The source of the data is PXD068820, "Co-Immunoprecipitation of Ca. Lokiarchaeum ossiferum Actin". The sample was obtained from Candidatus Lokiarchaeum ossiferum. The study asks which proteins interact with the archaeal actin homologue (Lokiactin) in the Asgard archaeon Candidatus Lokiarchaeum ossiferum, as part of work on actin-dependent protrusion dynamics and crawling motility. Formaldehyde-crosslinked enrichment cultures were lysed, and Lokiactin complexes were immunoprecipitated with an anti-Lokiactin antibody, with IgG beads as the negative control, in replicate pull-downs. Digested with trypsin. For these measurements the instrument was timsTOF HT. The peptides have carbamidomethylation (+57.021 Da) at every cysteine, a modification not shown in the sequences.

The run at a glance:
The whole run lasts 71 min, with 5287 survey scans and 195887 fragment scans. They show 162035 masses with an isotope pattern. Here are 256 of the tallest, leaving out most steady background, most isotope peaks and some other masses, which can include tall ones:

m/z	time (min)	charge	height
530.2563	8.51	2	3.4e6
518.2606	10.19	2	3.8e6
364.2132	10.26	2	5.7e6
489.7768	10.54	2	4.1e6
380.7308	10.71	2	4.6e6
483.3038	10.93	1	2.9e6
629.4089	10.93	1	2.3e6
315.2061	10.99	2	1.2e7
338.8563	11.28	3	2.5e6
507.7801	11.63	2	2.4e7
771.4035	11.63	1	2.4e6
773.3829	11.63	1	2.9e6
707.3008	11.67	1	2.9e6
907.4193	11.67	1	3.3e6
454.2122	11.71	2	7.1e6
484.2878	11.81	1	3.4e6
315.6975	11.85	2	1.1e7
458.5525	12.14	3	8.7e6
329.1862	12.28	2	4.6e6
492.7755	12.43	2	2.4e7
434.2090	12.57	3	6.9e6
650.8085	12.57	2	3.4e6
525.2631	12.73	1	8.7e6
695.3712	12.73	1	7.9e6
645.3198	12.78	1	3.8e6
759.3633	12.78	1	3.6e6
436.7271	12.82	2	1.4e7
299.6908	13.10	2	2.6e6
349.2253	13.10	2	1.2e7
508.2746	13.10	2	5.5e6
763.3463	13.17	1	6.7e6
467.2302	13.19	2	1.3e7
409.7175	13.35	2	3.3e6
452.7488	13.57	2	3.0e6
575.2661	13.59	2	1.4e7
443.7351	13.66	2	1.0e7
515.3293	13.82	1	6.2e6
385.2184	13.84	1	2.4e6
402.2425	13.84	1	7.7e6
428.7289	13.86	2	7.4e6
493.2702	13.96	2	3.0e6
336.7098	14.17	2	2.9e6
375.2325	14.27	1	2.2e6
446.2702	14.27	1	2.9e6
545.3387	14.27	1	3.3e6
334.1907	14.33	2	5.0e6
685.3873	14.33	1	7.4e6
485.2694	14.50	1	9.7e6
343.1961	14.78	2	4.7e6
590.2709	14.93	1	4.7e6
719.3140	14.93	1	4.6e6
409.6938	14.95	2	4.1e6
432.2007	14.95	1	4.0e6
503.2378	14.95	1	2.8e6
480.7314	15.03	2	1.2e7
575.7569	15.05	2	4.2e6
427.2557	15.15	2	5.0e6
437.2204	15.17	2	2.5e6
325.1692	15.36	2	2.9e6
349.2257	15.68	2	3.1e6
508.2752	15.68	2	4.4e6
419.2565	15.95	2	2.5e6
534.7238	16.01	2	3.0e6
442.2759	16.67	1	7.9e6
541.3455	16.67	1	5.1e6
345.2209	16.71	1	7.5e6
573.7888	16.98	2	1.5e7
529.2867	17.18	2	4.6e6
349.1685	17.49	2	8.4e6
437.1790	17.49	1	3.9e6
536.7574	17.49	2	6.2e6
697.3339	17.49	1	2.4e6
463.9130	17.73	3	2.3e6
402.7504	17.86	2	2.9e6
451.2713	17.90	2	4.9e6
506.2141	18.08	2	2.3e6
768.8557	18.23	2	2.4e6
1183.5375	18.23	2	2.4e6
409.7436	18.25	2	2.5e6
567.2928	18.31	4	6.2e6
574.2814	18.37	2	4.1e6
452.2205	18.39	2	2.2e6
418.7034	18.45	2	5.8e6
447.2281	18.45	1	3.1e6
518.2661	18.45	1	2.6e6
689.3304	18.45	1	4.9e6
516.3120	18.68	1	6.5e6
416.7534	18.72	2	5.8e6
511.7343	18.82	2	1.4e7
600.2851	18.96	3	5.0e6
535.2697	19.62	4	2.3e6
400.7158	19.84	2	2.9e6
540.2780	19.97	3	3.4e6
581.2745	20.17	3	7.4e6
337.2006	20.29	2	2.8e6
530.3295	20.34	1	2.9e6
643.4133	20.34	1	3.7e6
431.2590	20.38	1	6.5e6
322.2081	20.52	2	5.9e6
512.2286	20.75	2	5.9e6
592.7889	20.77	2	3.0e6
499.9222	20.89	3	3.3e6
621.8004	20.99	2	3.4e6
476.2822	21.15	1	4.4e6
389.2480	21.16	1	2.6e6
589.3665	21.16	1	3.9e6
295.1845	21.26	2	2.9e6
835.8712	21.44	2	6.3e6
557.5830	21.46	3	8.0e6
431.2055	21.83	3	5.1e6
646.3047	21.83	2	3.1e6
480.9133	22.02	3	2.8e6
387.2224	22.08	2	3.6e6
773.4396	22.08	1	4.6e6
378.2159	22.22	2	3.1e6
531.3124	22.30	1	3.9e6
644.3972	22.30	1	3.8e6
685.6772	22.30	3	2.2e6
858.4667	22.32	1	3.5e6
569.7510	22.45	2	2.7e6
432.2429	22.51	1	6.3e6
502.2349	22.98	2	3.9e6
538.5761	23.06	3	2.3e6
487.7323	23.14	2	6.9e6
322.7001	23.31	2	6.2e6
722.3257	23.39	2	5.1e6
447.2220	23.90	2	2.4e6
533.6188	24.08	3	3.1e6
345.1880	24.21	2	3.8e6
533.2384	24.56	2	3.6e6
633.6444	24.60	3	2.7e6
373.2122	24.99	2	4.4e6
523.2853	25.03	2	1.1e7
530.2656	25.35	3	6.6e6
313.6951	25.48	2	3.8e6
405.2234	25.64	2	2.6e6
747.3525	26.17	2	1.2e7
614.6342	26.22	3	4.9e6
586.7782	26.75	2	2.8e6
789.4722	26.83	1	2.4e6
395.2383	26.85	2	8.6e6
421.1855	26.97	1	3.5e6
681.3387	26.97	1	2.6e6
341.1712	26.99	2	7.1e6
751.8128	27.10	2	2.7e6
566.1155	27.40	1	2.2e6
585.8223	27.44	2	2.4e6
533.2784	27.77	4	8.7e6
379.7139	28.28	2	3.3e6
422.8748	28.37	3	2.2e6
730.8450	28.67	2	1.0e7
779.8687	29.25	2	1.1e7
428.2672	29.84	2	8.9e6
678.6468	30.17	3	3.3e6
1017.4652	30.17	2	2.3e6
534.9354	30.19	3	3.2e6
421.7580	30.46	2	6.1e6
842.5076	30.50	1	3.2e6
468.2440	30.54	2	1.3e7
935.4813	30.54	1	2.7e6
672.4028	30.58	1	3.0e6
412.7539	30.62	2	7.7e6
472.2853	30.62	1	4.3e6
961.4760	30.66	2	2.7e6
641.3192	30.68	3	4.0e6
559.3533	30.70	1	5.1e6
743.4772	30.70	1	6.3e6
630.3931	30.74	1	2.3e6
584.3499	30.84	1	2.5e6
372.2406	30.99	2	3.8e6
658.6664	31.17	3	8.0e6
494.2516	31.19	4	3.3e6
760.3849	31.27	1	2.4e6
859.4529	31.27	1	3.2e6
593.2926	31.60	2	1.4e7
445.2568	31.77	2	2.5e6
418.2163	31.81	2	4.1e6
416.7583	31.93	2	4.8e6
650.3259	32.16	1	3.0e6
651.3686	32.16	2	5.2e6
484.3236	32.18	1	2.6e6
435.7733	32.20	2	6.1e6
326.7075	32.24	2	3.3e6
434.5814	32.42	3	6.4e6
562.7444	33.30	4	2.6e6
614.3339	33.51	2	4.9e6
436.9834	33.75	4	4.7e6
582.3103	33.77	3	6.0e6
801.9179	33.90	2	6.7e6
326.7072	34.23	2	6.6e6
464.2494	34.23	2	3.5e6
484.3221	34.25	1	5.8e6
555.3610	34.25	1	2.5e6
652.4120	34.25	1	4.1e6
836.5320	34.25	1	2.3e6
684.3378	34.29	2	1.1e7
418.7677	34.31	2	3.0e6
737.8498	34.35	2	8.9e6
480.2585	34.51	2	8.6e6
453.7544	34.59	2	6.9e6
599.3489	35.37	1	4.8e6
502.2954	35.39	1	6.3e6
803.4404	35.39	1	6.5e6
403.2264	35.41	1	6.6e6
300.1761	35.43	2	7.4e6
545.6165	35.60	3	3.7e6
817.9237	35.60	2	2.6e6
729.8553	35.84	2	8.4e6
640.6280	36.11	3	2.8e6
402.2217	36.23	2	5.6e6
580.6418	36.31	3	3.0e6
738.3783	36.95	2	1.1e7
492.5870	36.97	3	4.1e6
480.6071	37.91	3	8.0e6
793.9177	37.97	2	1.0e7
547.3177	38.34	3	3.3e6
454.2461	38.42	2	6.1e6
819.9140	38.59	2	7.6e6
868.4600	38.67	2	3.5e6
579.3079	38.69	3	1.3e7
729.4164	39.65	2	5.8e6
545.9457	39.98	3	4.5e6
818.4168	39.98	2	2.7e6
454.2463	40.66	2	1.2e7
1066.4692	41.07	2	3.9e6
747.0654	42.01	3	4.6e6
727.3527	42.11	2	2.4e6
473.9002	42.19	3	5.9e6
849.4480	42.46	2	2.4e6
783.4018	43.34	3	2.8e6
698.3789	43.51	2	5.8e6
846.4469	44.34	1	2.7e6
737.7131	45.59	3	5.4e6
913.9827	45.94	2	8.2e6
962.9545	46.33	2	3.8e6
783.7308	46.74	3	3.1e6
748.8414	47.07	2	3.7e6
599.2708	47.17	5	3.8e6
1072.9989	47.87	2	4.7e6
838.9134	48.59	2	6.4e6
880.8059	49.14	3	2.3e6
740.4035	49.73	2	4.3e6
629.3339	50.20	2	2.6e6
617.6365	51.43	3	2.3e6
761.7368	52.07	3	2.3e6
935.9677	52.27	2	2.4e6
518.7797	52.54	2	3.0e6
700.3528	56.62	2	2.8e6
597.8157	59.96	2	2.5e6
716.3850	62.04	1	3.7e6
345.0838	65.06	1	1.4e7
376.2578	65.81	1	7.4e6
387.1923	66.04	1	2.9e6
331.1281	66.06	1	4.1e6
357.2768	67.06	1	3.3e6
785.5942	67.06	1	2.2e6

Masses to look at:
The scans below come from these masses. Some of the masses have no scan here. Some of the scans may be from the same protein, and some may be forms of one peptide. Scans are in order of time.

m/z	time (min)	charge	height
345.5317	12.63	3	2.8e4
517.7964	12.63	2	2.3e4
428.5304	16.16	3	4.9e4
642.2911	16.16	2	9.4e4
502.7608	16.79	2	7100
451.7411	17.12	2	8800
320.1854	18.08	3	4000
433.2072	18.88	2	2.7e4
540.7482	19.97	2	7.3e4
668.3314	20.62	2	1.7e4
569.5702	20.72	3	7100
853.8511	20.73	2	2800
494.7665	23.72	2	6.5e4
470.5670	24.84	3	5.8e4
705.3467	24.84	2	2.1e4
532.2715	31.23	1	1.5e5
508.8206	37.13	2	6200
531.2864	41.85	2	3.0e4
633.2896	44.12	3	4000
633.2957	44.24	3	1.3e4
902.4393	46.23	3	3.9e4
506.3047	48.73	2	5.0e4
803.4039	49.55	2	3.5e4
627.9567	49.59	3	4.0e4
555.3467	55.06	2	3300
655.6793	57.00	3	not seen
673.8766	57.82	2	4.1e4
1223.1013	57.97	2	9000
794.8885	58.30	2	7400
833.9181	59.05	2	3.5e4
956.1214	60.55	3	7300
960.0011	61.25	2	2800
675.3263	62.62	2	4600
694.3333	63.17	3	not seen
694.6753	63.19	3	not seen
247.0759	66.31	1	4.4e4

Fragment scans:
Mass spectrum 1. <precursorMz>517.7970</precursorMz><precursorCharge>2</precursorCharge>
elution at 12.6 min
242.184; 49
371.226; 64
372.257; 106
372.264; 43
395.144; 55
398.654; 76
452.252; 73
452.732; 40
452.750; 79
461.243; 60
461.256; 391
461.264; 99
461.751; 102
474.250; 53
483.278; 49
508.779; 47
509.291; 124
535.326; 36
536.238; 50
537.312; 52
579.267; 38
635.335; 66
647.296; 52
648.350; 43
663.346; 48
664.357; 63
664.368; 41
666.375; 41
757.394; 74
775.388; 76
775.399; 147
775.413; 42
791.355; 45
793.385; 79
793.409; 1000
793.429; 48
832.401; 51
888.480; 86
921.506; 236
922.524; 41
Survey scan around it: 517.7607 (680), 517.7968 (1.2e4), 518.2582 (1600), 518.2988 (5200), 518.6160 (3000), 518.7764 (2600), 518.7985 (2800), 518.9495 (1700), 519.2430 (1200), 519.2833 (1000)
Fragment matches:
242.184 → b2
371.226 → b3
372.264 → y3
452.252 → y7-H2O++
452.750 → y7-NH3++
461.256 → y7++
509.291 → prec-NH3++
535.326 → y4
663.346 → b5
664.368 → y5
775.399 → y6-H2O
793.409 → y6
888.480 → b7
921.506 → y7
Potential peptides: {"IKEEYPKK": "99%"}
Protein: Tubulin-like protein CetZ (NEF87_000709, A0ABY6HLN9)

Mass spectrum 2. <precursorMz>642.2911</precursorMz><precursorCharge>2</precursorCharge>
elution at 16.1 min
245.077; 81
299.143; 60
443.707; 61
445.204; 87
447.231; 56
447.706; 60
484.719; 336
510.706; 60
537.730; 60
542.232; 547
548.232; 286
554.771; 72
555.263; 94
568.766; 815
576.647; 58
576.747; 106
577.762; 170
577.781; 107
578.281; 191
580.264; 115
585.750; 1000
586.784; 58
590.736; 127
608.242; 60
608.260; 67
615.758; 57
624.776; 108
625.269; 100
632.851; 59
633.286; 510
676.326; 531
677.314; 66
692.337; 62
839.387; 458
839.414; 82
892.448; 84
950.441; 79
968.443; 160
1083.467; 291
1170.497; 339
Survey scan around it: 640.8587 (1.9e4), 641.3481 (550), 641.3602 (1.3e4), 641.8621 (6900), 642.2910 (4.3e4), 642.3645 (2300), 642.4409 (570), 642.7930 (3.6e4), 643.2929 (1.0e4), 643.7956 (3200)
Fragment matches:
245.077 → internal DE
484.719 → y7++
542.232 → y8++
548.232 → y4
568.766 → b9++
576.747 → y9-H2O++
580.264 → a5
585.750 → y9++
608.260 → b5
633.286 → prec-H2O++
676.326 → y5
839.387 → y6
892.448 → b7
968.443 → y7
1083.467 → y8
1170.497 → y9
Potential peptides: {"LSDEYKRDEE": "99%"}
Protein: Tubulin-like protein CetZ (NEF87_000709, A0ABY6HLN9)

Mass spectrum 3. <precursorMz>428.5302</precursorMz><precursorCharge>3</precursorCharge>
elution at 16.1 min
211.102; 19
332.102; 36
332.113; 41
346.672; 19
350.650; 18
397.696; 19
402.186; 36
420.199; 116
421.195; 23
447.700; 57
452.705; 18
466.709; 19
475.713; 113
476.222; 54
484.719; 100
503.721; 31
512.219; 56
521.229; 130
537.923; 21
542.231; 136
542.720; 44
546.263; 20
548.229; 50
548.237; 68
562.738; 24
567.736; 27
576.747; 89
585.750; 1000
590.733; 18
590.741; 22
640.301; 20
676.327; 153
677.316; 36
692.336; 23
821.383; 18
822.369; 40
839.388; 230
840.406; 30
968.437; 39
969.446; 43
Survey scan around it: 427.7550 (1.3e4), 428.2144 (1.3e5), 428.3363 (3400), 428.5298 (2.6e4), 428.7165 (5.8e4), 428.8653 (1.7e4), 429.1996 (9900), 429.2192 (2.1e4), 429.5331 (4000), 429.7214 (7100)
Same neutral mass as scan 2, at another charge and at about the same time. Recurring here: that scan's y4, y5, y6, y7, y7++, y8++ and y9++.
Fragment matches:
420.199 → y6++
475.713 → y7-H2O++
484.719 → y7++
542.231 → y8++
548.229 → y4
576.747 → y9-H2O++
585.750 → y9++
676.327 → y5
821.383 → y6-H2O
822.369 → y6-NH3
839.388 → y6
968.437 → y7
969.446 → y7 isotope
Potential peptides: {"LSDEYKRDEE": "99%"}
Protein: Tubulin-like protein CetZ (NEF87_000709, A0ABY6HLN9)

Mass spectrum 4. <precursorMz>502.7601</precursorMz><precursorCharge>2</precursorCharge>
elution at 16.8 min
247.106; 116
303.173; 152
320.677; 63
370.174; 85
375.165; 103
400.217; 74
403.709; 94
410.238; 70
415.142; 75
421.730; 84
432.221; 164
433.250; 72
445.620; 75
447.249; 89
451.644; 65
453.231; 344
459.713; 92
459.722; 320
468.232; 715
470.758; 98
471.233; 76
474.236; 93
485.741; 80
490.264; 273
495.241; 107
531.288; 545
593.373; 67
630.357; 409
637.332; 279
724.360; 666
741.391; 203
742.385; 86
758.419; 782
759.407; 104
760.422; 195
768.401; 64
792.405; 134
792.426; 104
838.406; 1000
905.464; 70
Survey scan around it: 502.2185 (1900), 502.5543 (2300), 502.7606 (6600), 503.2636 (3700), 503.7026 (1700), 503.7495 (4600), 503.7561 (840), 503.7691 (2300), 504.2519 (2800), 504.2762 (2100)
Fragment matches:
303.173 → y2
375.165 → b3
410.238 → b4-CH4SO
432.221 → y3
453.231 → y7++
474.236 → b4
531.288 → y4
630.357 → y5
741.391 → y6-NH3
758.419 → y6
905.464 → y7
Potential peptides: {"VM(+15.99)QVVEQR": "99%"}
Protein: Tubulin-like protein CetZ (NEF87_000710, A0ABY6HLN7)

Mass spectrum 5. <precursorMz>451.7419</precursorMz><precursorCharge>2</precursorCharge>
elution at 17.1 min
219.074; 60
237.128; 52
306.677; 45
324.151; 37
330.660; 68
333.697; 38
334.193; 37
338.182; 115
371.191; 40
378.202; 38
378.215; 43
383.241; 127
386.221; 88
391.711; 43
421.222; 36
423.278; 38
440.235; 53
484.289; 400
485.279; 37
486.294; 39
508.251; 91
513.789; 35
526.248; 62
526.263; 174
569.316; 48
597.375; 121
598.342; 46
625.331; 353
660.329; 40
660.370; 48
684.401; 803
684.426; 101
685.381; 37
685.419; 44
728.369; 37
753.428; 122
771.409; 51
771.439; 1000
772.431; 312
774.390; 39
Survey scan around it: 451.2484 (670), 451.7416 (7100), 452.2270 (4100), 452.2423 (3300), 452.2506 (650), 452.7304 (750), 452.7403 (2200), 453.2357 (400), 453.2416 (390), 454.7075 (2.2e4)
Fragment matches:
333.697 → y6-H2O++
334.193 → y6-NH3++
338.182 → internal THV
383.241 → y3
386.221 → y7++
484.289 → y4
597.375 → y5
684.401 → y6
753.428 → y7-H2O
771.439 → y7
Potential peptides: {"MSSITHVK": "99%"}
Protein: Uncharacterized protein (NEF87_003837, A0ABY6HVK3)

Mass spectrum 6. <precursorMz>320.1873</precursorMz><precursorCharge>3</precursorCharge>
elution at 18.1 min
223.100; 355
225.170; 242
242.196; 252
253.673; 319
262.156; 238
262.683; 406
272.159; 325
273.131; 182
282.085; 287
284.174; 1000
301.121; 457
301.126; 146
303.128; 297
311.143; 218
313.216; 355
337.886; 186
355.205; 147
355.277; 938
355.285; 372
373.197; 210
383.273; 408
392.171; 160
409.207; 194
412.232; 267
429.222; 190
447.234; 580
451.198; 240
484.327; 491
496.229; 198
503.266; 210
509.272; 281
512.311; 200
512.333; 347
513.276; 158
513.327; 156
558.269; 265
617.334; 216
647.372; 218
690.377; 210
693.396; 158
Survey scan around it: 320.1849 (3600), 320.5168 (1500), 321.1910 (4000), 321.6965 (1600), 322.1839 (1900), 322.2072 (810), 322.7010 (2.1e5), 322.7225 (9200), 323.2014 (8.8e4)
Fragment matches: none
Potential peptides: not identified

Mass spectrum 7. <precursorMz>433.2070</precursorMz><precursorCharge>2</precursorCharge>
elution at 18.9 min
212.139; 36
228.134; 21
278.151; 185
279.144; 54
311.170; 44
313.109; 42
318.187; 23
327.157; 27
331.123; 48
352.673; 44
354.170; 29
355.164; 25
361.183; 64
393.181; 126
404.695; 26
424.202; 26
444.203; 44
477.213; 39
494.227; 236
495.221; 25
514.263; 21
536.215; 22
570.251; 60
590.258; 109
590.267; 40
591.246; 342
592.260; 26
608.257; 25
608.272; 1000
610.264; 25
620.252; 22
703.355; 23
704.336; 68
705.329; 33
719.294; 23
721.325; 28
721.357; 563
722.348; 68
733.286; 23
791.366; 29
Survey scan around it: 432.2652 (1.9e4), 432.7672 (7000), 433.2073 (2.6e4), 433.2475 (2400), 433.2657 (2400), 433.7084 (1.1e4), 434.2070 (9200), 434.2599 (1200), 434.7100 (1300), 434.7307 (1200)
Fragment matches:
228.134 → internal LN
278.151 → y2
331.123 → internal NTD
352.673 → y6-NH3++
355.164 → b4-NH3
361.183 → y6++
393.181 → y3
404.695 → y7++
424.202 → prec-H2O++
494.227 → y4
570.251 → b6-H2O
590.258 → y5-H2O
591.246 → y5-NH3
608.272 → y5
703.355 → y6-H2O
704.336 → y6-NH3
719.294 → b7
721.357 → y6
791.366 → y7-NH3
Potential peptides: {"GSLNTDMK": "99%"}
Protein: Tubulin-like protein CetZ (NEF87_000709, A0ABY6HLN9)

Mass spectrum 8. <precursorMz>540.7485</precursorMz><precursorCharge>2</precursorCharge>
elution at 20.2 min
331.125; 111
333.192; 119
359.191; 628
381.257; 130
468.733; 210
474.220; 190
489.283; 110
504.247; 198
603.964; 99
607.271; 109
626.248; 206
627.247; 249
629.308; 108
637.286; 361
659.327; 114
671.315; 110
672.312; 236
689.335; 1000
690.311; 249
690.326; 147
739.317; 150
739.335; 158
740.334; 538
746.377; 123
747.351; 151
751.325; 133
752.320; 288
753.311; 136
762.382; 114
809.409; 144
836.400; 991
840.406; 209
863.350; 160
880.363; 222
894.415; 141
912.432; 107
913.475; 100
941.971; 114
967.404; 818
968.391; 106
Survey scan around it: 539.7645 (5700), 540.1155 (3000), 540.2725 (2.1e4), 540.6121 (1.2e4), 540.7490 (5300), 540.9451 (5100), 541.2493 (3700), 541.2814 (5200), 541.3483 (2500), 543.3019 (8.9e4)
Fragment matches:
331.125 → internal SQD
359.191 → y3
474.220 → y4
607.271 → b5
637.286 → y5
752.320 → y6
863.350 → y7-NH3
880.363 → y7
967.404 → y8
Potential peptides: {"LSQDYDPDK": "99%"}
Protein: Uncharacterized protein (NEF87_004042, A0ABY6HY19)

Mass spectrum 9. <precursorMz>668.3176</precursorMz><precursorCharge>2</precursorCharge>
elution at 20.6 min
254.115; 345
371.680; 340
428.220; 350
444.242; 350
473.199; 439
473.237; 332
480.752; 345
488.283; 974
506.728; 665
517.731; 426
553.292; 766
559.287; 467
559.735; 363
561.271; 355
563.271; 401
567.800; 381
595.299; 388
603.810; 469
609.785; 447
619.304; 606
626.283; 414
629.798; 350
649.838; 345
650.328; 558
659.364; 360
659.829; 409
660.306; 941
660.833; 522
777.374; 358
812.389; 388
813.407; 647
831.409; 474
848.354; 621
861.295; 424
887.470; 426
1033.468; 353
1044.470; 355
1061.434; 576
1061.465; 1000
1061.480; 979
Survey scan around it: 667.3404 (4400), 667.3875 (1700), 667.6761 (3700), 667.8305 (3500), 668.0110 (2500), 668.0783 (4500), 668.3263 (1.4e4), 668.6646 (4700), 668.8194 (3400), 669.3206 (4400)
Fragment matches:
444.242 → y8++
488.283 → y4
553.292 → y10++
848.354 → b8
887.470 → y8
1033.468 → a10
1061.465 → b10
Potential peptides: {"DDFAGARDNVQK": "90%"}
Protein: Tubulin-like protein CetZ (NEF87_000709, A0ABY6HLN9)

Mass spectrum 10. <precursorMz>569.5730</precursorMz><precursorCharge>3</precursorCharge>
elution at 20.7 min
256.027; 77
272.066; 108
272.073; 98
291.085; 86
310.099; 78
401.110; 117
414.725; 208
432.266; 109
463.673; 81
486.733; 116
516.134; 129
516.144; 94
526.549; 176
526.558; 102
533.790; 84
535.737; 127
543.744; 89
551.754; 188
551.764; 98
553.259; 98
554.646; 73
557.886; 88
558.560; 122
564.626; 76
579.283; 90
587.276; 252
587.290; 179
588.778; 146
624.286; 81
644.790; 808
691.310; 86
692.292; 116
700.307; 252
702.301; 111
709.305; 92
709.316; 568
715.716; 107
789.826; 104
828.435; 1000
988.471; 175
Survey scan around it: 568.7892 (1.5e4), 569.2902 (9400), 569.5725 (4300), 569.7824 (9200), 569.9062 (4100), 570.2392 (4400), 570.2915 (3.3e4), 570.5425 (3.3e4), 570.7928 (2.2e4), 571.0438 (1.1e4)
Fragment matches:
272.073 → b2-H2O
401.110 → b3-H2O
414.725 → y7++
516.144 → b4-H2O
551.754 → y9++
587.276 → y10++
644.790 → y11++
700.307 → y12-H2O++
709.316 → y12++
828.435 → y7
988.471 → y8
Potential peptides: {"ECEDANCPYHGNIK": "90%"}
Protein: Small ribosomal subunit protein uS17 (rps17, A0ABY6HUU1)

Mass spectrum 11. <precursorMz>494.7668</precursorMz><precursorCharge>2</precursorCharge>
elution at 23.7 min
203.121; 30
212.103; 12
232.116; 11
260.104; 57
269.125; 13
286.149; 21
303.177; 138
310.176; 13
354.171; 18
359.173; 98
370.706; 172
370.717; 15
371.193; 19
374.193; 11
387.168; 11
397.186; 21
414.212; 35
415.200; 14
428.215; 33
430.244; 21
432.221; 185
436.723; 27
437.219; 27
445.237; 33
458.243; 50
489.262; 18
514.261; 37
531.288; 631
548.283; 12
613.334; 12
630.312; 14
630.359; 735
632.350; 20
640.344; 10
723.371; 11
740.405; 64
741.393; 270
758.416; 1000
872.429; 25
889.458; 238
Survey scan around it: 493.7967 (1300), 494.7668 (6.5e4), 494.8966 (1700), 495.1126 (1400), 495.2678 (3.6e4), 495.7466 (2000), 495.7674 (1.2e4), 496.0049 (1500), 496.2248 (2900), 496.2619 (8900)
Relative to scan 4, this peptide measures about 15.99 Da lighter. The peaks in common include scan 4's y2, y3, y4, y5 and y6. Moved by the same mass, divided by the ion's charge: that scan's b3 to 359.173, b4 to 458.243, y7 to 889.458, y7++ to 445.237.
Fragment matches:
203.121 → a2
260.104 → internal MQ
286.149 → y2-NH3
303.177 → y2
359.173 → b3
370.706 → y6-H2O++
371.193 → y6-NH3++
414.212 → y3-H2O
415.200 → y3-NH3
432.221 → y3
436.723 → y7-NH3++
445.237 → y7++
458.243 → b4
514.261 → y4-NH3
531.288 → y4
613.334 → y5-NH3
630.359 → y5
740.405 → y6-H2O
741.393 → y6-NH3
758.416 → y6
872.429 → y7-NH3
889.458 → y7
Potential peptides: {"VMQVVEQR": "99%"}
Protein: Tubulin-like protein CetZ (NEF87_000710, A0ABY6HLN7)

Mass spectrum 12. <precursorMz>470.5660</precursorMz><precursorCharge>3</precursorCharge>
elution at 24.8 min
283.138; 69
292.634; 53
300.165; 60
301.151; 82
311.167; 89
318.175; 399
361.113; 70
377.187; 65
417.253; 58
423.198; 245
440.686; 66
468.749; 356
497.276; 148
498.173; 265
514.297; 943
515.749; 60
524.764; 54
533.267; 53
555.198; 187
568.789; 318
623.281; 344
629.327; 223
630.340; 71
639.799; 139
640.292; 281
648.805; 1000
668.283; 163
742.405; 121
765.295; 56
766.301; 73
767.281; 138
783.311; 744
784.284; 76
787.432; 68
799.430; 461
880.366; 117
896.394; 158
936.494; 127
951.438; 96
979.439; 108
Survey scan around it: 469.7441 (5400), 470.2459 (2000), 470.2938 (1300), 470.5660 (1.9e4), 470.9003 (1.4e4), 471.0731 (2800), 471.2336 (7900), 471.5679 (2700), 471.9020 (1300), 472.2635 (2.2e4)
Fragment matches:
300.165 → y3-H2O
301.151 → y3-NH3
318.175 → y3
417.253 → y4
423.198 → internal HGID
468.749 → y9++
497.276 → y5-NH3
514.297 → y5
524.764 → y10-NH3++
533.267 → y10++
568.789 → y11++
623.281 → b12-H2O++
629.327 → y6
639.799 → y12-H2O++
640.292 → y12-NH3++
648.805 → y12++
668.283 → b6
742.405 → y7
799.430 → y8
896.394 → b8
936.494 → y9
Potential peptides: {"ICAEHGIDPVNGK": "99%"}
Protein: Tubulin-like protein CetZ (NEF87_000710, A0ABY6HLN7)

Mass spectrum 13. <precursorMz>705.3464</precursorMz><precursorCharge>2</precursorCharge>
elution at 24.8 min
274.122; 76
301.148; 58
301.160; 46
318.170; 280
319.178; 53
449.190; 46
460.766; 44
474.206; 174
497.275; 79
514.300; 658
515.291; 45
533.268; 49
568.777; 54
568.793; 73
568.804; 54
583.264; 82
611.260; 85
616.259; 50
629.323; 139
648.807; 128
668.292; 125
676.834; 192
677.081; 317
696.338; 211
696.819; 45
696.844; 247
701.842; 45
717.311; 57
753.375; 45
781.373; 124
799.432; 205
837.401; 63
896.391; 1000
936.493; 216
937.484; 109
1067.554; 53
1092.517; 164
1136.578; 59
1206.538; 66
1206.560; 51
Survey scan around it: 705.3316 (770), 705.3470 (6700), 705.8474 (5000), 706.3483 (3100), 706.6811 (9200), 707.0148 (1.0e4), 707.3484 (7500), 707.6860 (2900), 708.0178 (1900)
The same neutral mass as scan 12, at another charge and at about the same time. The peaks in common include scan 12's b8, y5, y6, y8, y9, y10++, y11++ and y12++.
Fragment matches:
274.122 → b2
301.148 → y3-NH3
474.206 → b4
497.275 → y5-NH3
514.300 → y5
533.268 → y10++
568.793 → y11++
583.264 → a5
611.260 → b5
629.323 → y6
648.807 → y12++
668.292 → b6
696.338 → prec-H2O++
696.844 → prec-NH3++
753.375 → a7
781.373 → b7
799.432 → y8
896.391 → b8
936.493 → y9
1092.517 → b10
1136.578 → y11
1206.560 → b11
Potential peptides: {"ICAEHGIDPVNGK": "99%"}
Protein: Tubulin-like protein CetZ (NEF87_000710, A0ABY6HLN7)

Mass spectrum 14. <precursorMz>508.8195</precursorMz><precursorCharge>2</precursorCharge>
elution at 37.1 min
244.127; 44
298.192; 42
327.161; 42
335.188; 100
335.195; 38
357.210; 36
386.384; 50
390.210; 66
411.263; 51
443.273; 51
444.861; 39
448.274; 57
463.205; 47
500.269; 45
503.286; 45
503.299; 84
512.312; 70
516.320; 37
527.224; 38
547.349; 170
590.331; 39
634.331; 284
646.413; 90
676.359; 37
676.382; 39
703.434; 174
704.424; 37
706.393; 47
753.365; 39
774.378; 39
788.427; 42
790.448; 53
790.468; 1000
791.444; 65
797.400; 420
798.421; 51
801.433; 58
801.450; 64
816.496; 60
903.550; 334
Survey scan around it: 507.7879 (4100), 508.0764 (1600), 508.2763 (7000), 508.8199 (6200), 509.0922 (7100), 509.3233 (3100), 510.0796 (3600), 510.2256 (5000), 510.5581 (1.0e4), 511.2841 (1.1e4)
Fragment matches:
244.127 → internal SGV
335.195 → y3
357.210 → internal LSGV
443.273 → y9-H2O++
448.274 → y4
547.349 → y5
646.413 → y6
703.434 → y7
790.468 → y8
903.550 → y9
Potential peptides: {"ILSGVVISTK": "99%"}
Protein: Small ribosomal subunit protein uS17 (rps17, A0ABY6HUU1)

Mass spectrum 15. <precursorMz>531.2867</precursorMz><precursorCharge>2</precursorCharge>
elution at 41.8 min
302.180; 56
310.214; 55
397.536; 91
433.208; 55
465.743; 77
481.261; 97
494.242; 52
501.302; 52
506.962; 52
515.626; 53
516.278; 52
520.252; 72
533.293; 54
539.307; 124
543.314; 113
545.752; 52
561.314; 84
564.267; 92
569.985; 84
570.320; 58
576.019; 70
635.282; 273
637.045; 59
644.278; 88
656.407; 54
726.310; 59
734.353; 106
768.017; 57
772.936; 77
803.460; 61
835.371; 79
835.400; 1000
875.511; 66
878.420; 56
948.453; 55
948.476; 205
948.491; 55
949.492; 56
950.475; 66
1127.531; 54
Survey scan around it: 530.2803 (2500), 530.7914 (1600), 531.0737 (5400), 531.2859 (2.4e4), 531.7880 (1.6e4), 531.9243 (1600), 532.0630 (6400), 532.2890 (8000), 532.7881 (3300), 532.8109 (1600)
Fragment matches:
310.214 → b3-H2O
465.743 → y8-H2O++
520.252 → y4
635.282 → y5
734.353 → y6
835.400 → y7
948.476 → y8
Potential peptides: {"ILTVDDMVR": "99%"}
Protein: DNA-directed RNA polymerase subunit Rpo7 (rpo7, A0ABY6HND3)

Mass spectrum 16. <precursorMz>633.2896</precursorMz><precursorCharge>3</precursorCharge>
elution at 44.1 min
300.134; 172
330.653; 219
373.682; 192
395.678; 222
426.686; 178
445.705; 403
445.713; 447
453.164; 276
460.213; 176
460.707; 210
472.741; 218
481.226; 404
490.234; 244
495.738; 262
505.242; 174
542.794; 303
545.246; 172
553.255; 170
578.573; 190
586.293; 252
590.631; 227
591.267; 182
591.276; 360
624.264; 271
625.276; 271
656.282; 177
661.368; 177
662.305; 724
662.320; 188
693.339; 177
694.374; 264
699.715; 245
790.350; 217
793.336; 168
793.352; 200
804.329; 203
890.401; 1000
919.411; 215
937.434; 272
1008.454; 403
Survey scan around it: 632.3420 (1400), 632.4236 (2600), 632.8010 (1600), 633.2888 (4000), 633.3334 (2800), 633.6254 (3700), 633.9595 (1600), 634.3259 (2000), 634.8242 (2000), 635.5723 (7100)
Fragment matches:
395.678 → b7++
445.705 → y8++
460.213 → b8-H2O++
481.226 → y9++
490.234 → y4
495.738 → b9-H2O++
553.255 → b10++
591.276 → y5
625.276 → y12-NH3++
662.305 → y6
790.350 → b7
793.352 → y7
890.401 → y8
919.411 → b8-H2O
937.434 → b8
1008.454 → b9
Potential peptides: {"SHFLM(+15.99)ASFAPMATAEDR": "90%"}
Protein: Tubulin-like protein CetZ (NEF87_000709, A0ABY6HLN9)

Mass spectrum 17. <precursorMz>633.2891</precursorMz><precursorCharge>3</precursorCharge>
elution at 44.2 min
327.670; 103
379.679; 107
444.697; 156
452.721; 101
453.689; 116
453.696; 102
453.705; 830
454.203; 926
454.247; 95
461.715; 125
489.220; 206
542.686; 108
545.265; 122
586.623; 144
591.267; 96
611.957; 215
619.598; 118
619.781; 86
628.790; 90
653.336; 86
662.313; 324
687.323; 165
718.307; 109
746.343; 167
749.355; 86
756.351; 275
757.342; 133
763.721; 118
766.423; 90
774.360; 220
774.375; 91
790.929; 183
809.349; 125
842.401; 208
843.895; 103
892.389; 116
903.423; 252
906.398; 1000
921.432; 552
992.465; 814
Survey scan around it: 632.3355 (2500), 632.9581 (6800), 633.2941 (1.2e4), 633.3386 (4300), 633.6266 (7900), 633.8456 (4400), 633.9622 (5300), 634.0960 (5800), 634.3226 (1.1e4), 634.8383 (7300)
Fragment matches:
444.697 → y8-H2O++
453.705 → y8++
454.203 → y8++ isotope
489.220 → y9++
545.265 → b10++
591.267 → y5
611.957 → prec-CH4SO+++
662.313 → y6
687.323 → b6
756.351 → b7-H2O
774.360 → b7
809.349 → y7
842.401 → y8-CH4SO
903.423 → b8-H2O
906.398 → y8
921.432 → b8
992.465 → b9
Potential peptides: {"SHFLMASFAPM(+15.99)ATAEDR": "90%"}
Protein: Tubulin-like protein CetZ (NEF87_000709, A0ABY6HLN9)

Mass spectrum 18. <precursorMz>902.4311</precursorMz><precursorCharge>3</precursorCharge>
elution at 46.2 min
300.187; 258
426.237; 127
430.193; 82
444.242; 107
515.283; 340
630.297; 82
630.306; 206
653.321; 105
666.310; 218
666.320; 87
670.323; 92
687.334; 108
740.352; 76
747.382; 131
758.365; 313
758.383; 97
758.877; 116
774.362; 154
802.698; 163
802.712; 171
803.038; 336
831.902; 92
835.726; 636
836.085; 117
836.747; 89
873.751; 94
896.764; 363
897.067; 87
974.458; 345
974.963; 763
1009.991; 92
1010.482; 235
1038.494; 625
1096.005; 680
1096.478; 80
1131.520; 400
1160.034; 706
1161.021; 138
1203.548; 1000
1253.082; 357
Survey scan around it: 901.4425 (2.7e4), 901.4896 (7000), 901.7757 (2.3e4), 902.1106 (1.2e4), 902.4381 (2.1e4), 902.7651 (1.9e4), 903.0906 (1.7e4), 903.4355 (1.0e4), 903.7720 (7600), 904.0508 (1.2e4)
Fragment matches:
300.187 → b3
426.237 → b5-H2O
444.242 → b5
515.283 → b6
630.306 → b7
666.320 → y12++
687.334 → b8
740.352 → b9-H2O
747.382 → y7
758.365 → b9
758.383 → y14++
802.698 → y24+++
803.038 → y24+++ isotope
831.902 → y15++
835.726 → y25+++
896.764 → prec-NH3+++
974.458 → y18++
974.963 → y18++ isotope
1009.991 → y19++
1038.494 → y20++
1096.005 → y21++
1131.520 → y22++
1160.034 → y23++
1203.548 → y24++
1253.082 → y25++
Potential peptides: {"SIVSGADGAGNNFAIGFNEHGAETLEK": "90%"}
Protein: Tubulin-like protein CetZ (NEF87_000710, A0ABY6HLN7)

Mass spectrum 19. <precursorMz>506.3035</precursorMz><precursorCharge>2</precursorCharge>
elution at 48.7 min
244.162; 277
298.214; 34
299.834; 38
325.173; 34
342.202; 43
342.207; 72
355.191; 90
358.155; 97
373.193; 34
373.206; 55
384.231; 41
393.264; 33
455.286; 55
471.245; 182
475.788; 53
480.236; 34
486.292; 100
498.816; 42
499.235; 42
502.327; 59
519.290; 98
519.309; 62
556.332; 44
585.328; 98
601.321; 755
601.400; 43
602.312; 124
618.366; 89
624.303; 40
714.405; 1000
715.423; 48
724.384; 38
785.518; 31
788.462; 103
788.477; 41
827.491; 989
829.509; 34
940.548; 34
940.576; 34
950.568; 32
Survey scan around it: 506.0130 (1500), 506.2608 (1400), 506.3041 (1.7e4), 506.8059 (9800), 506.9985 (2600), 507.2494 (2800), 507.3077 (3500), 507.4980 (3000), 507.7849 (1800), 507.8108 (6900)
Fragment matches:
244.162 → y2
298.214 → b3
342.202 → internal LID
373.206 → y3
455.286 → internal LLID
471.245 → internal IDLE
486.292 → y4
601.321 → y5
714.405 → y6
827.491 → y7
940.576 → y8
Potential peptides: {"ALLIDLEPK": "99%"}
Protein: Tubulin-like protein CetZ (NEF87_000709, A0ABY6HLN9)

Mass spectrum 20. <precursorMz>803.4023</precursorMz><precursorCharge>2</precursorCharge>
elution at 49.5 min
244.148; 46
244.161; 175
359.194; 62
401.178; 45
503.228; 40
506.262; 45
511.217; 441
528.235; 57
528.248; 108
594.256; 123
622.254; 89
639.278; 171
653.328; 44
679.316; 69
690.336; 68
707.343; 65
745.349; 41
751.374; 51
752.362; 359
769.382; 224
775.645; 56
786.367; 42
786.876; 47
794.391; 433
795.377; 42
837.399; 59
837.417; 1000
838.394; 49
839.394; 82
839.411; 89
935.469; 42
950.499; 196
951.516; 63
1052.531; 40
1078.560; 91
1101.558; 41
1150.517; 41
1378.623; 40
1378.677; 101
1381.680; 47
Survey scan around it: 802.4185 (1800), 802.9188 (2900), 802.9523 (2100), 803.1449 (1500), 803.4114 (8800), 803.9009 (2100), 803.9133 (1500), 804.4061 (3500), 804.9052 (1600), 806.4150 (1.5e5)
Fragment matches:
244.161 → y2
359.194 → y3
506.262 → y4
511.217 → b5-NH3
528.235 → b5
594.256 → internal PSFFD
639.278 → b6-NH3
653.328 → y5
751.374 → b7-H2O
752.362 → b7-NH3
769.382 → b7
794.391 → prec-H2O++
837.417 → y7
935.469 → b9-H2O
950.499 → y8
1078.560 → y9
1378.677 → y12
Potential peptides: {"QVGNEQLPSFFDPK": "99%"}
Protein: Tubulin-like protein CetZ (NEF87_000709, A0ABY6HLN9)

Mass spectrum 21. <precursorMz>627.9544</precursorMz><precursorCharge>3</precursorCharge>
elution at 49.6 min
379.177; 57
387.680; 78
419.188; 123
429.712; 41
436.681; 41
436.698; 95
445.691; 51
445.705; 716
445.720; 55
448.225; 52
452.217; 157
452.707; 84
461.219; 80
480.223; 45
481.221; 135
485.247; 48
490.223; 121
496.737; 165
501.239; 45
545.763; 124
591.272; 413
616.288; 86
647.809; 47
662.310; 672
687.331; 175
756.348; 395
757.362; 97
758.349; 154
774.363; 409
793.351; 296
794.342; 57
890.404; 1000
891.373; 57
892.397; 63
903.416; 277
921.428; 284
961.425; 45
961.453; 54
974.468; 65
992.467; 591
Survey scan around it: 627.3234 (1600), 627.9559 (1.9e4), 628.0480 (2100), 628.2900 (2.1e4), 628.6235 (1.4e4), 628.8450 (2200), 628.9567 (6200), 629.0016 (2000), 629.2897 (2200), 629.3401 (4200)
Relative to scan 17, the neutral mass is about 16.00 Da lighter. Shared peaks include scan 17's b6, b7, b8, b9, y5 and y6. Moved by the same mass, divided by the ion's charge: that scan's y7 to 793.351, y8 to 890.404, y8++ to 445.705, y9++ to 481.221.
Fragment matches:
387.680 → b7++
419.188 → y3
436.698 → y8-H2O++
445.705 → y8++
452.217 → b8-H2O++
461.219 → b8++
481.221 → y9++
485.247 → b4
490.223 → y4
496.737 → b9++
591.272 → y5
616.288 → b5
662.310 → y6
687.331 → b6
756.348 → b7-H2O
774.363 → b7
793.351 → y7
890.404 → y8
903.416 → b8-H2O
921.428 → b8
961.453 → y9
974.468 → b9-H2O
992.467 → b9
Potential peptides: {"SHFLMASFAPMATAEDR": "99%"}
Protein: Tubulin-like protein CetZ (NEF87_000709, A0ABY6HLN9)

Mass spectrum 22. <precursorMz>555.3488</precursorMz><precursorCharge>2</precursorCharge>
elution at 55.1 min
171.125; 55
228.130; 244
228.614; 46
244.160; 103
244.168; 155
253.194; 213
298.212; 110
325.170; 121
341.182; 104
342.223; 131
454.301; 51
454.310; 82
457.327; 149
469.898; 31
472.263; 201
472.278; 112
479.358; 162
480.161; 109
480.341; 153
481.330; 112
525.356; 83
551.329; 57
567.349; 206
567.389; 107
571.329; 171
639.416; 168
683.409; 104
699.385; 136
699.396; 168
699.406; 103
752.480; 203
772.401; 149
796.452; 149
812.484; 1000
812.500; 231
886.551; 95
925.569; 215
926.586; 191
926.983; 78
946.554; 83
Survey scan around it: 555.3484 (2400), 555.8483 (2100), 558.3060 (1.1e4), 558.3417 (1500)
Fragment matches:
244.168 → y2
298.212 → b3
341.182 → y3-H2O
454.301 → internal LILN
472.278 → y4
567.349 → y5-H2O
699.406 → y6
812.484 → y7
925.569 → y8
946.554 → b9-NH3
Potential peptides: {"ALILNIIDPK": "99%"}
Protein: AAA+ ATPase domain-containing protein (NEF87_003877, A0ABY6HXK8)

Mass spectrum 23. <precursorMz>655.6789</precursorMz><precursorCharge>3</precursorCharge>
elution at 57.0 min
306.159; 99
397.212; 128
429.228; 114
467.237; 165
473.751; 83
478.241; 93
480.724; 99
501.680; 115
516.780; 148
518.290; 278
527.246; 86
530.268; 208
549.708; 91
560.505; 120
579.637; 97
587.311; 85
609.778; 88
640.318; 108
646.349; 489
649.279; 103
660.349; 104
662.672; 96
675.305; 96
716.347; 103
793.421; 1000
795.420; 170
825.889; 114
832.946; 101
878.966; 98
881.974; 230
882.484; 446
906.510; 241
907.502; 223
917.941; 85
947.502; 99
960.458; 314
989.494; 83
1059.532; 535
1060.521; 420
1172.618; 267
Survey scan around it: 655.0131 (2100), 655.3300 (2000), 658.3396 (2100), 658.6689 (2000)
Fragment matches:
397.212 → y6++
480.724 → b8++
518.290 → y4
530.268 → b9++
646.349 → y5
660.349 → b11++
716.347 → b6
793.421 → y6
881.974 → y14++
906.510 → y7
947.502 → y15++
960.458 → b8
1059.532 → b9
1172.618 → b10
Potential peptides: {"AMVEREPFVIFQLTER": "99%"}
Protein: DNA topoisomerase 6 subunit B (NEF87_001819, A0ABY6HPU1)

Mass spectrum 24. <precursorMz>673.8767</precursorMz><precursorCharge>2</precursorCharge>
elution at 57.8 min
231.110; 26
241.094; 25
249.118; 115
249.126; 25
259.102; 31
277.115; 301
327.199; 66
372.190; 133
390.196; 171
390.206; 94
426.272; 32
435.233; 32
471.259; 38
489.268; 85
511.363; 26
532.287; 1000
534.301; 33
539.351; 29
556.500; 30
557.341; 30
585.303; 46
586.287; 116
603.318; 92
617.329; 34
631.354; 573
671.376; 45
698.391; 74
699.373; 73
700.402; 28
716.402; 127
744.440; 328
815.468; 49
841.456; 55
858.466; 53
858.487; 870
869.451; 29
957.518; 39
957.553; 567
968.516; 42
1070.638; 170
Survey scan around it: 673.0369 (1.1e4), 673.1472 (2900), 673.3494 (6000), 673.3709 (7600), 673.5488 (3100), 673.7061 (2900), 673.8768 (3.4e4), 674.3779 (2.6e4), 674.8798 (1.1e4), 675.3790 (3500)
Fragment matches:
249.126 → a2
277.115 → b2
372.190 → b3-H2O
390.206 → b3
426.272 → internal VNLV
435.233 → y3
471.259 → b4-H2O
489.268 → b4
532.287 → y4
585.303 → b5-H2O
586.287 → b5-NH3
603.318 → b5
631.354 → y5
698.391 → b6-H2O
699.373 → b6-NH3
716.402 → b6
744.440 → y6
815.468 → b7
841.456 → y7-NH3
858.487 → y7
957.553 → y8
1070.638 → y9
Potential peptides: {"EFLVNLVPYPR": "99%"}
Protein: Tubulin-like protein CetZ (NEF87_000709, A0ABY6HLN9)

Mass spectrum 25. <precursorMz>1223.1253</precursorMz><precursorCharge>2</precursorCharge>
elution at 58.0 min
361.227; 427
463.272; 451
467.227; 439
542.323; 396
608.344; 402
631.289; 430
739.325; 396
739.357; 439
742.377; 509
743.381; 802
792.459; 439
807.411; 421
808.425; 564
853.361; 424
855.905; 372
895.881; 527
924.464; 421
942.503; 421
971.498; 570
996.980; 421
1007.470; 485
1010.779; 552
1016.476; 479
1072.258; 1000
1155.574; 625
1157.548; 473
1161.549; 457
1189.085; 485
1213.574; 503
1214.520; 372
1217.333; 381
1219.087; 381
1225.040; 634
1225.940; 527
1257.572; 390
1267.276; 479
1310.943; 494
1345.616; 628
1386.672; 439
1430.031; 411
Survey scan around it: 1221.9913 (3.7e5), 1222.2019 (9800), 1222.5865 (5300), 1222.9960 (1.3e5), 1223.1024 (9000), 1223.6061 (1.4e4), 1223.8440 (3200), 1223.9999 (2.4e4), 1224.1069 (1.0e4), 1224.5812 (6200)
Fragment matches:
743.381 → b7
807.411 → y7
1155.574 → b11
Potential peptides: {"AGEIVCIQVGQAGNQIAGAFWQK": "60%"}
Protein: Tubulin-like protein CetZ (NEF87_000710, A0ABY6HLN7), if the peptide is right

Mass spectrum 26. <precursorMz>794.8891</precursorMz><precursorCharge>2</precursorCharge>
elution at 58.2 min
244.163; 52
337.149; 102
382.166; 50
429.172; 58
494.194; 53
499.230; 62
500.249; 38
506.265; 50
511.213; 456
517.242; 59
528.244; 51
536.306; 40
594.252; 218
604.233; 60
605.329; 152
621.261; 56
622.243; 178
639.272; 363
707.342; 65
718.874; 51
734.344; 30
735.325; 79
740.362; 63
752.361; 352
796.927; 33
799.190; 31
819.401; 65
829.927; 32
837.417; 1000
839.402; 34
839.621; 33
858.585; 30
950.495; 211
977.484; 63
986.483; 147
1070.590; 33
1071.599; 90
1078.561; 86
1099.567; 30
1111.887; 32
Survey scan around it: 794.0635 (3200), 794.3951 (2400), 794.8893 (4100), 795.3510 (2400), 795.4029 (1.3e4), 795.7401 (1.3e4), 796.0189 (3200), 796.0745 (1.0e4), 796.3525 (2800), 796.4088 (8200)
Against scan 20, this peptide measures about 17.03 Da lighter. The peaks in common include that scan's y2, y4, y7, y8 and y9. Shifted by that mass: that scan's b5 to 511.213, b7 to 752.361.
Fragment matches:
244.163 → y2
382.166 → b4
429.172 → internal GNEQ
494.194 → b5-NH3
506.265 → y4
511.213 → b5
594.252 → internal PSFFD
621.261 → b6-H2O
622.243 → b6-NH3
639.272 → b6
734.344 → b7-H2O
735.325 → b7-NH3
740.362 → y6
752.361 → b7
819.401 → y7-H2O
837.417 → y7
950.495 → y8
1078.561 → y9
Potential peptides: {"(-17.03)-QVGNEQLPSFFDPK": "99%"}
Protein: Tubulin-like protein CetZ (NEF87_000709, A0ABY6HLN9)

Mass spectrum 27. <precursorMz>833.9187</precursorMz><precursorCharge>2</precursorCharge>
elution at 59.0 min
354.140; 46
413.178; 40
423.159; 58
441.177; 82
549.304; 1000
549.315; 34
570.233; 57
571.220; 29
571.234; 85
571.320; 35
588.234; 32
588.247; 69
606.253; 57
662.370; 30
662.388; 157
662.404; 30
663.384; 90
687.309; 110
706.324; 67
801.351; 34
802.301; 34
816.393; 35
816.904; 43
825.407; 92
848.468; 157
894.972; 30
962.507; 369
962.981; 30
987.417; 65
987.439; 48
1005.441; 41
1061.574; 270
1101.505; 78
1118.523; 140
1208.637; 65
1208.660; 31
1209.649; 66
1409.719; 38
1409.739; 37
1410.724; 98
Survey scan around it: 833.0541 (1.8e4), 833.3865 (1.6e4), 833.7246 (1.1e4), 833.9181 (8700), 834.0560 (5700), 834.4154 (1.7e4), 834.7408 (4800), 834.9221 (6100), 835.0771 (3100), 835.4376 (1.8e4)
Fragment matches:
354.140 → b3-H2O
441.177 → b4-H2O
549.304 → y5
588.247 → b5-H2O
606.253 → b5
662.388 → y6
687.309 → b6-H2O
801.351 → b7-H2O
825.407 → prec-NH3++
848.468 → y7
962.507 → y8
987.439 → b8-H2O
1005.441 → b8
1061.574 → y9
1101.505 → b9-NH3
1118.523 → b9
1208.637 → y10
1209.649 → y10 isotope
1409.719 → y12
Potential peptides: {"EQNSFVNWIPTGFK": "99%"}
Protein: Tubulin-like protein CetZ (NEF87_000710, A0ABY6HLN7)

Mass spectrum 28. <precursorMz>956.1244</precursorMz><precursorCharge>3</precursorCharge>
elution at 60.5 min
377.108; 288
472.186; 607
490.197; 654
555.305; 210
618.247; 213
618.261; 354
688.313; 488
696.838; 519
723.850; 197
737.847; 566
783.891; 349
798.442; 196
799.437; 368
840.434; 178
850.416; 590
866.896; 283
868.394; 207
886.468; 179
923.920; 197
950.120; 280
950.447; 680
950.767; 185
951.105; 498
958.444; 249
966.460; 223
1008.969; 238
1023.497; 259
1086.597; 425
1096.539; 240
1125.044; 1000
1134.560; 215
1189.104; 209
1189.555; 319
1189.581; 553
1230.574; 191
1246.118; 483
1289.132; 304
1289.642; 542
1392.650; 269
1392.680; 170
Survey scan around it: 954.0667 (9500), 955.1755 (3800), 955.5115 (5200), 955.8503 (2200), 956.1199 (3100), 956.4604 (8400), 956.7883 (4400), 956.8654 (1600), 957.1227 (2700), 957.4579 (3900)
Fragment matches:
377.108 → b3
472.186 → b4-H2O
490.197 → b4
618.261 → b5
688.313 → b12++
696.838 → y15++
737.847 → b13++
850.416 → y7
866.896 → b17++
923.920 → b19++
950.120 → prec-H2O+++
950.447 → prec-NH3+++
966.460 → y20++
1008.969 → b21++
1096.539 → y22++
1125.044 → y23++
1134.560 → y11
1230.574 → b25++
1289.132 → y26++
1289.642 → y26++ isotope
1392.650 → y15
Potential peptides: {"CESLQGFIMTHAVGGGSGGGLGCLIMEK": "90%"}
Protein: Tubulin-like protein CetZ (NEF87_000709, A0ABY6HLN9)

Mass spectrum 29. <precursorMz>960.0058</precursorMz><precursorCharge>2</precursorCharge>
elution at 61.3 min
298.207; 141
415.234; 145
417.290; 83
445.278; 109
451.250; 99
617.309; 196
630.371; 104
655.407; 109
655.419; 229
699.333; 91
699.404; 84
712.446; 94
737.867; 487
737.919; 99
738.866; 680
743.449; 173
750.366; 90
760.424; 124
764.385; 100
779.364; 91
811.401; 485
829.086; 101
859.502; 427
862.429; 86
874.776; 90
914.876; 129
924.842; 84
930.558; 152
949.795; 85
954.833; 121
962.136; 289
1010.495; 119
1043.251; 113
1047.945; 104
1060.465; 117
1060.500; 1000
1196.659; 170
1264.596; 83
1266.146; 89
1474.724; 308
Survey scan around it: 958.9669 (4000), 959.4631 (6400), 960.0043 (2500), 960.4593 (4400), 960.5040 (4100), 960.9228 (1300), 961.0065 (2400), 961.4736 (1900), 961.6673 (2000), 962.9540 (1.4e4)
Fragment matches:
415.234 → internal FPIG
417.290 → a4
445.278 → b4
655.419 → b6
699.333 → y6
712.446 → b7
737.867 → y13++
811.401 → y14++
859.502 → b8
1060.500 → y9
1264.596 → y11
1474.724 → y13
Potential peptides: {"VVVFPIGFPYTPDQDPK": "90%"}
Protein: PNPLA domain-containing protein (NEF87_000513, A0ABY6HL41)

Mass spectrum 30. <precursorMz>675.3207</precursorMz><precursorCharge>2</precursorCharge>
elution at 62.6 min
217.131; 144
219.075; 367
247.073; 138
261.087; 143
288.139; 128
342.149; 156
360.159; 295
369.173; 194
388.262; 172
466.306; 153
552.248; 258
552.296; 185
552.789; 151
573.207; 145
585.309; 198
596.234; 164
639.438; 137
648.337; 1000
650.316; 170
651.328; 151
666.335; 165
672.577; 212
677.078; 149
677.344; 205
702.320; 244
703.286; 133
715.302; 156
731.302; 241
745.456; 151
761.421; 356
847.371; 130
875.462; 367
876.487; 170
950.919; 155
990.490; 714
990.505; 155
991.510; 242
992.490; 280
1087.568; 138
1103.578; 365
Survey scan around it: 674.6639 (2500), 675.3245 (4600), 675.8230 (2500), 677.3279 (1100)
Fragment matches:
247.073 → b2
342.149 → b3-H2O
360.159 → b3
388.262 → y3
552.296 → y9++
648.337 → y5
702.320 → b6
761.421 → y6
875.462 → y7
990.490 → y8
1103.578 → y9
Potential peptides: {"DMIDNIMEQLK": "99%"}
Protein: Tubulin-like protein CetZ (NEF87_000709, A0ABY6HLN9)

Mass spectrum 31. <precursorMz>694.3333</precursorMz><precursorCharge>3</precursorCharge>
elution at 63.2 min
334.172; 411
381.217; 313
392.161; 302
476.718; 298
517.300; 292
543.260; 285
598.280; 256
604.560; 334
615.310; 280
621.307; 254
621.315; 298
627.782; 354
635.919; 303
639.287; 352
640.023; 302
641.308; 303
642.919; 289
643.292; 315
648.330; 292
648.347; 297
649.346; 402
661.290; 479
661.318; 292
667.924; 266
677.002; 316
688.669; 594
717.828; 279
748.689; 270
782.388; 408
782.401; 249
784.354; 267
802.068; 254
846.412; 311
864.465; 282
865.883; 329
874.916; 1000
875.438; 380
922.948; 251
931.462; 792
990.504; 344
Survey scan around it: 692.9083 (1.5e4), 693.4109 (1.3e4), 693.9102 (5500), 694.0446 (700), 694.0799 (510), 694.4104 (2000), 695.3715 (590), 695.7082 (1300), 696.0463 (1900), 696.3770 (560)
Fragment matches: none
Potential peptides: no confident match

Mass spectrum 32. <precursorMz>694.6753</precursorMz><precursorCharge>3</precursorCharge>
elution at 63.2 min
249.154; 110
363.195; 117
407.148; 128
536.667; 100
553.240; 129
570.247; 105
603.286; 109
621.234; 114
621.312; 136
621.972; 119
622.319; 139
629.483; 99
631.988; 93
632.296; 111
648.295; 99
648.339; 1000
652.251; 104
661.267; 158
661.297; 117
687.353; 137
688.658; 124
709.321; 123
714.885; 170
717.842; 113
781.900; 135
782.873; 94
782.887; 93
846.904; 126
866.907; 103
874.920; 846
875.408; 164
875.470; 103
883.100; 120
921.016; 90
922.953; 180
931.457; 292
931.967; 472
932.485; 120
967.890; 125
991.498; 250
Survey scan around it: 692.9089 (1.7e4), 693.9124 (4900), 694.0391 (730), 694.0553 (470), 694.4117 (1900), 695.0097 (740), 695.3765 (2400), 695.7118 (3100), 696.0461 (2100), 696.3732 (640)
Fragment matches:
621.312 → y16+++
648.339 → y5
661.297 → b12++
688.658 → prec-H2O+++
709.321 → b13-NH3++
717.842 → b13++
781.900 → y13++
874.920 → y15++
875.470 → y7
922.953 → y16-NH3++
931.457 → y16++
931.967 → y16++ isotope
Potential peptides: {"GYLGEGRDMIDNIMEQLK": "90%"}
Protein: Tubulin-like protein CetZ (NEF87_000709, A0ABY6HLN9)

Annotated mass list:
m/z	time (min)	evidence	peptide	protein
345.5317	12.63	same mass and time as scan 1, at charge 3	IKEEYPKK	Tubulin-like protein CetZ (A0ABY6HLN9)
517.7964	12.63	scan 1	IKEEYPKK	Tubulin-like protein CetZ (A0ABY6HLN9)
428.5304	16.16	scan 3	LSDEYKRDEE	Tubulin-like protein CetZ (A0ABY6HLN9)
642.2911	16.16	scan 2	LSDEYKRDEE	Tubulin-like protein CetZ (A0ABY6HLN9)
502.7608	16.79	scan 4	VM(+15.99)QVVEQR	Tubulin-like protein CetZ (A0ABY6HLN7)
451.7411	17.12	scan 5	MSSITHVK	Uncharacterized protein (A0ABY6HVK3)
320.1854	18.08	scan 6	unknown	-
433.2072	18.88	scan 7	GSLNTDMK	Tubulin-like protein CetZ (A0ABY6HLN9)
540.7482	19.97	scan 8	LSQDYDPDK	Uncharacterized protein (A0ABY6HY19)
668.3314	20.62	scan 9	DDFAGARDNVQK	Tubulin-like protein CetZ (A0ABY6HLN9)
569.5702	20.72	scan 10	ECEDANCPYHGNIK	rps17
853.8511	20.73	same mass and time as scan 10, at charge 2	ECEDANCPYHGNIK	rps17
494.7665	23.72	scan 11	VMQVVEQR	Tubulin-like protein CetZ (A0ABY6HLN7)
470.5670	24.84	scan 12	ICAEHGIDPVNGK	Tubulin-like protein CetZ (A0ABY6HLN7)
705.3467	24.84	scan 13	ICAEHGIDPVNGK	Tubulin-like protein CetZ (A0ABY6HLN7)
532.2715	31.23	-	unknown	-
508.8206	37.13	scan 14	ILSGVVISTK	rps17
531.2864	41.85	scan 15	ILTVDDMVR	rpo7
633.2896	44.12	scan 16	SHFLM(+15.99)ASFAPMATAEDR	Tubulin-like protein CetZ (A0ABY6HLN9)
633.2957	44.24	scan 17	SHFLMASFAPM(+15.99)ATAEDR	Tubulin-like protein CetZ (A0ABY6HLN9)
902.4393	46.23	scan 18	SIVSGADGAGNNFAIGFNEHGAETLEK	Tubulin-like protein CetZ (A0ABY6HLN7)
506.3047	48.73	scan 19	ALLIDLEPK	Tubulin-like protein CetZ (A0ABY6HLN9)
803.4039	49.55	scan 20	QVGNEQLPSFFDPK	Tubulin-like protein CetZ (A0ABY6HLN9)
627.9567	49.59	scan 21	SHFLMASFAPMATAEDR	Tubulin-like protein CetZ (A0ABY6HLN9)
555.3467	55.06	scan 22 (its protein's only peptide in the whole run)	ALILNIIDPK	AAA+ ATPase domain-containing protein (A0ABY6HXK8) (rests on one peptide)
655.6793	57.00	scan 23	AMVEREPFVIFQLTER	DNA topoisomerase 6 subunit B (A0ABY6HPU1)
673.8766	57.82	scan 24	EFLVNLVPYPR	Tubulin-like protein CetZ (A0ABY6HLN9)
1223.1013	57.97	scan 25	AGEIVCIQVGQAGNQIAGAFWQK (uncertain)	Tubulin-like protein CetZ (A0ABY6HLN7), if the peptide is right
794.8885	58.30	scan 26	(-17.03)-QVGNEQLPSFFDPK	Tubulin-like protein CetZ (A0ABY6HLN9)
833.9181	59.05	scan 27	EQNSFVNWIPTGFK	Tubulin-like protein CetZ (A0ABY6HLN7)
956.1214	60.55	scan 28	CESLQGFIMTHAVGGGSGGGLGCLIMEK	Tubulin-like protein CetZ (A0ABY6HLN9)
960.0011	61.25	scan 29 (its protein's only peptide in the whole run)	VVVFPIGFPYTPDQDPK	PNPLA domain-containing protein (A0ABY6HL41) (rests on one peptide)
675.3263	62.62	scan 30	DMIDNIMEQLK	Tubulin-like protein CetZ (A0ABY6HLN9)
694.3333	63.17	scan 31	unknown	-
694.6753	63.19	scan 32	GYLGEGRDMIDNIMEQLK	Tubulin-like protein CetZ (A0ABY6HLN9)
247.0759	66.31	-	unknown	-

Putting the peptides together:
- Scans 1, 2, 3, 7, 9, 16, 17, 19, 20, 21, 24, 26, 28, 30 and 32: 11 peptides of Tubulin-like protein CetZ (NEF87_000709, A0ABY6HLN9). These scans cover residues 62-70, 74-87, 103-120, 126-161, 243-278 and 403-424 of its 424 residues.
- Scans 4, 11, 12, 13, 18 and 27: 4 peptides of Tubulin-like protein CetZ (NEF87_000710, A0ABY6HLN7). These scans cover residues 25-37, 85-119 and 331-344 of its 423 residues. Scan 25 may belong here too.
- Scans 10 and 14: 2 peptides of Small ribosomal subunit protein uS17 (rps17, A0ABY6HUU1). These scans cover residues 19-32 and 37-46 of its 114 residues.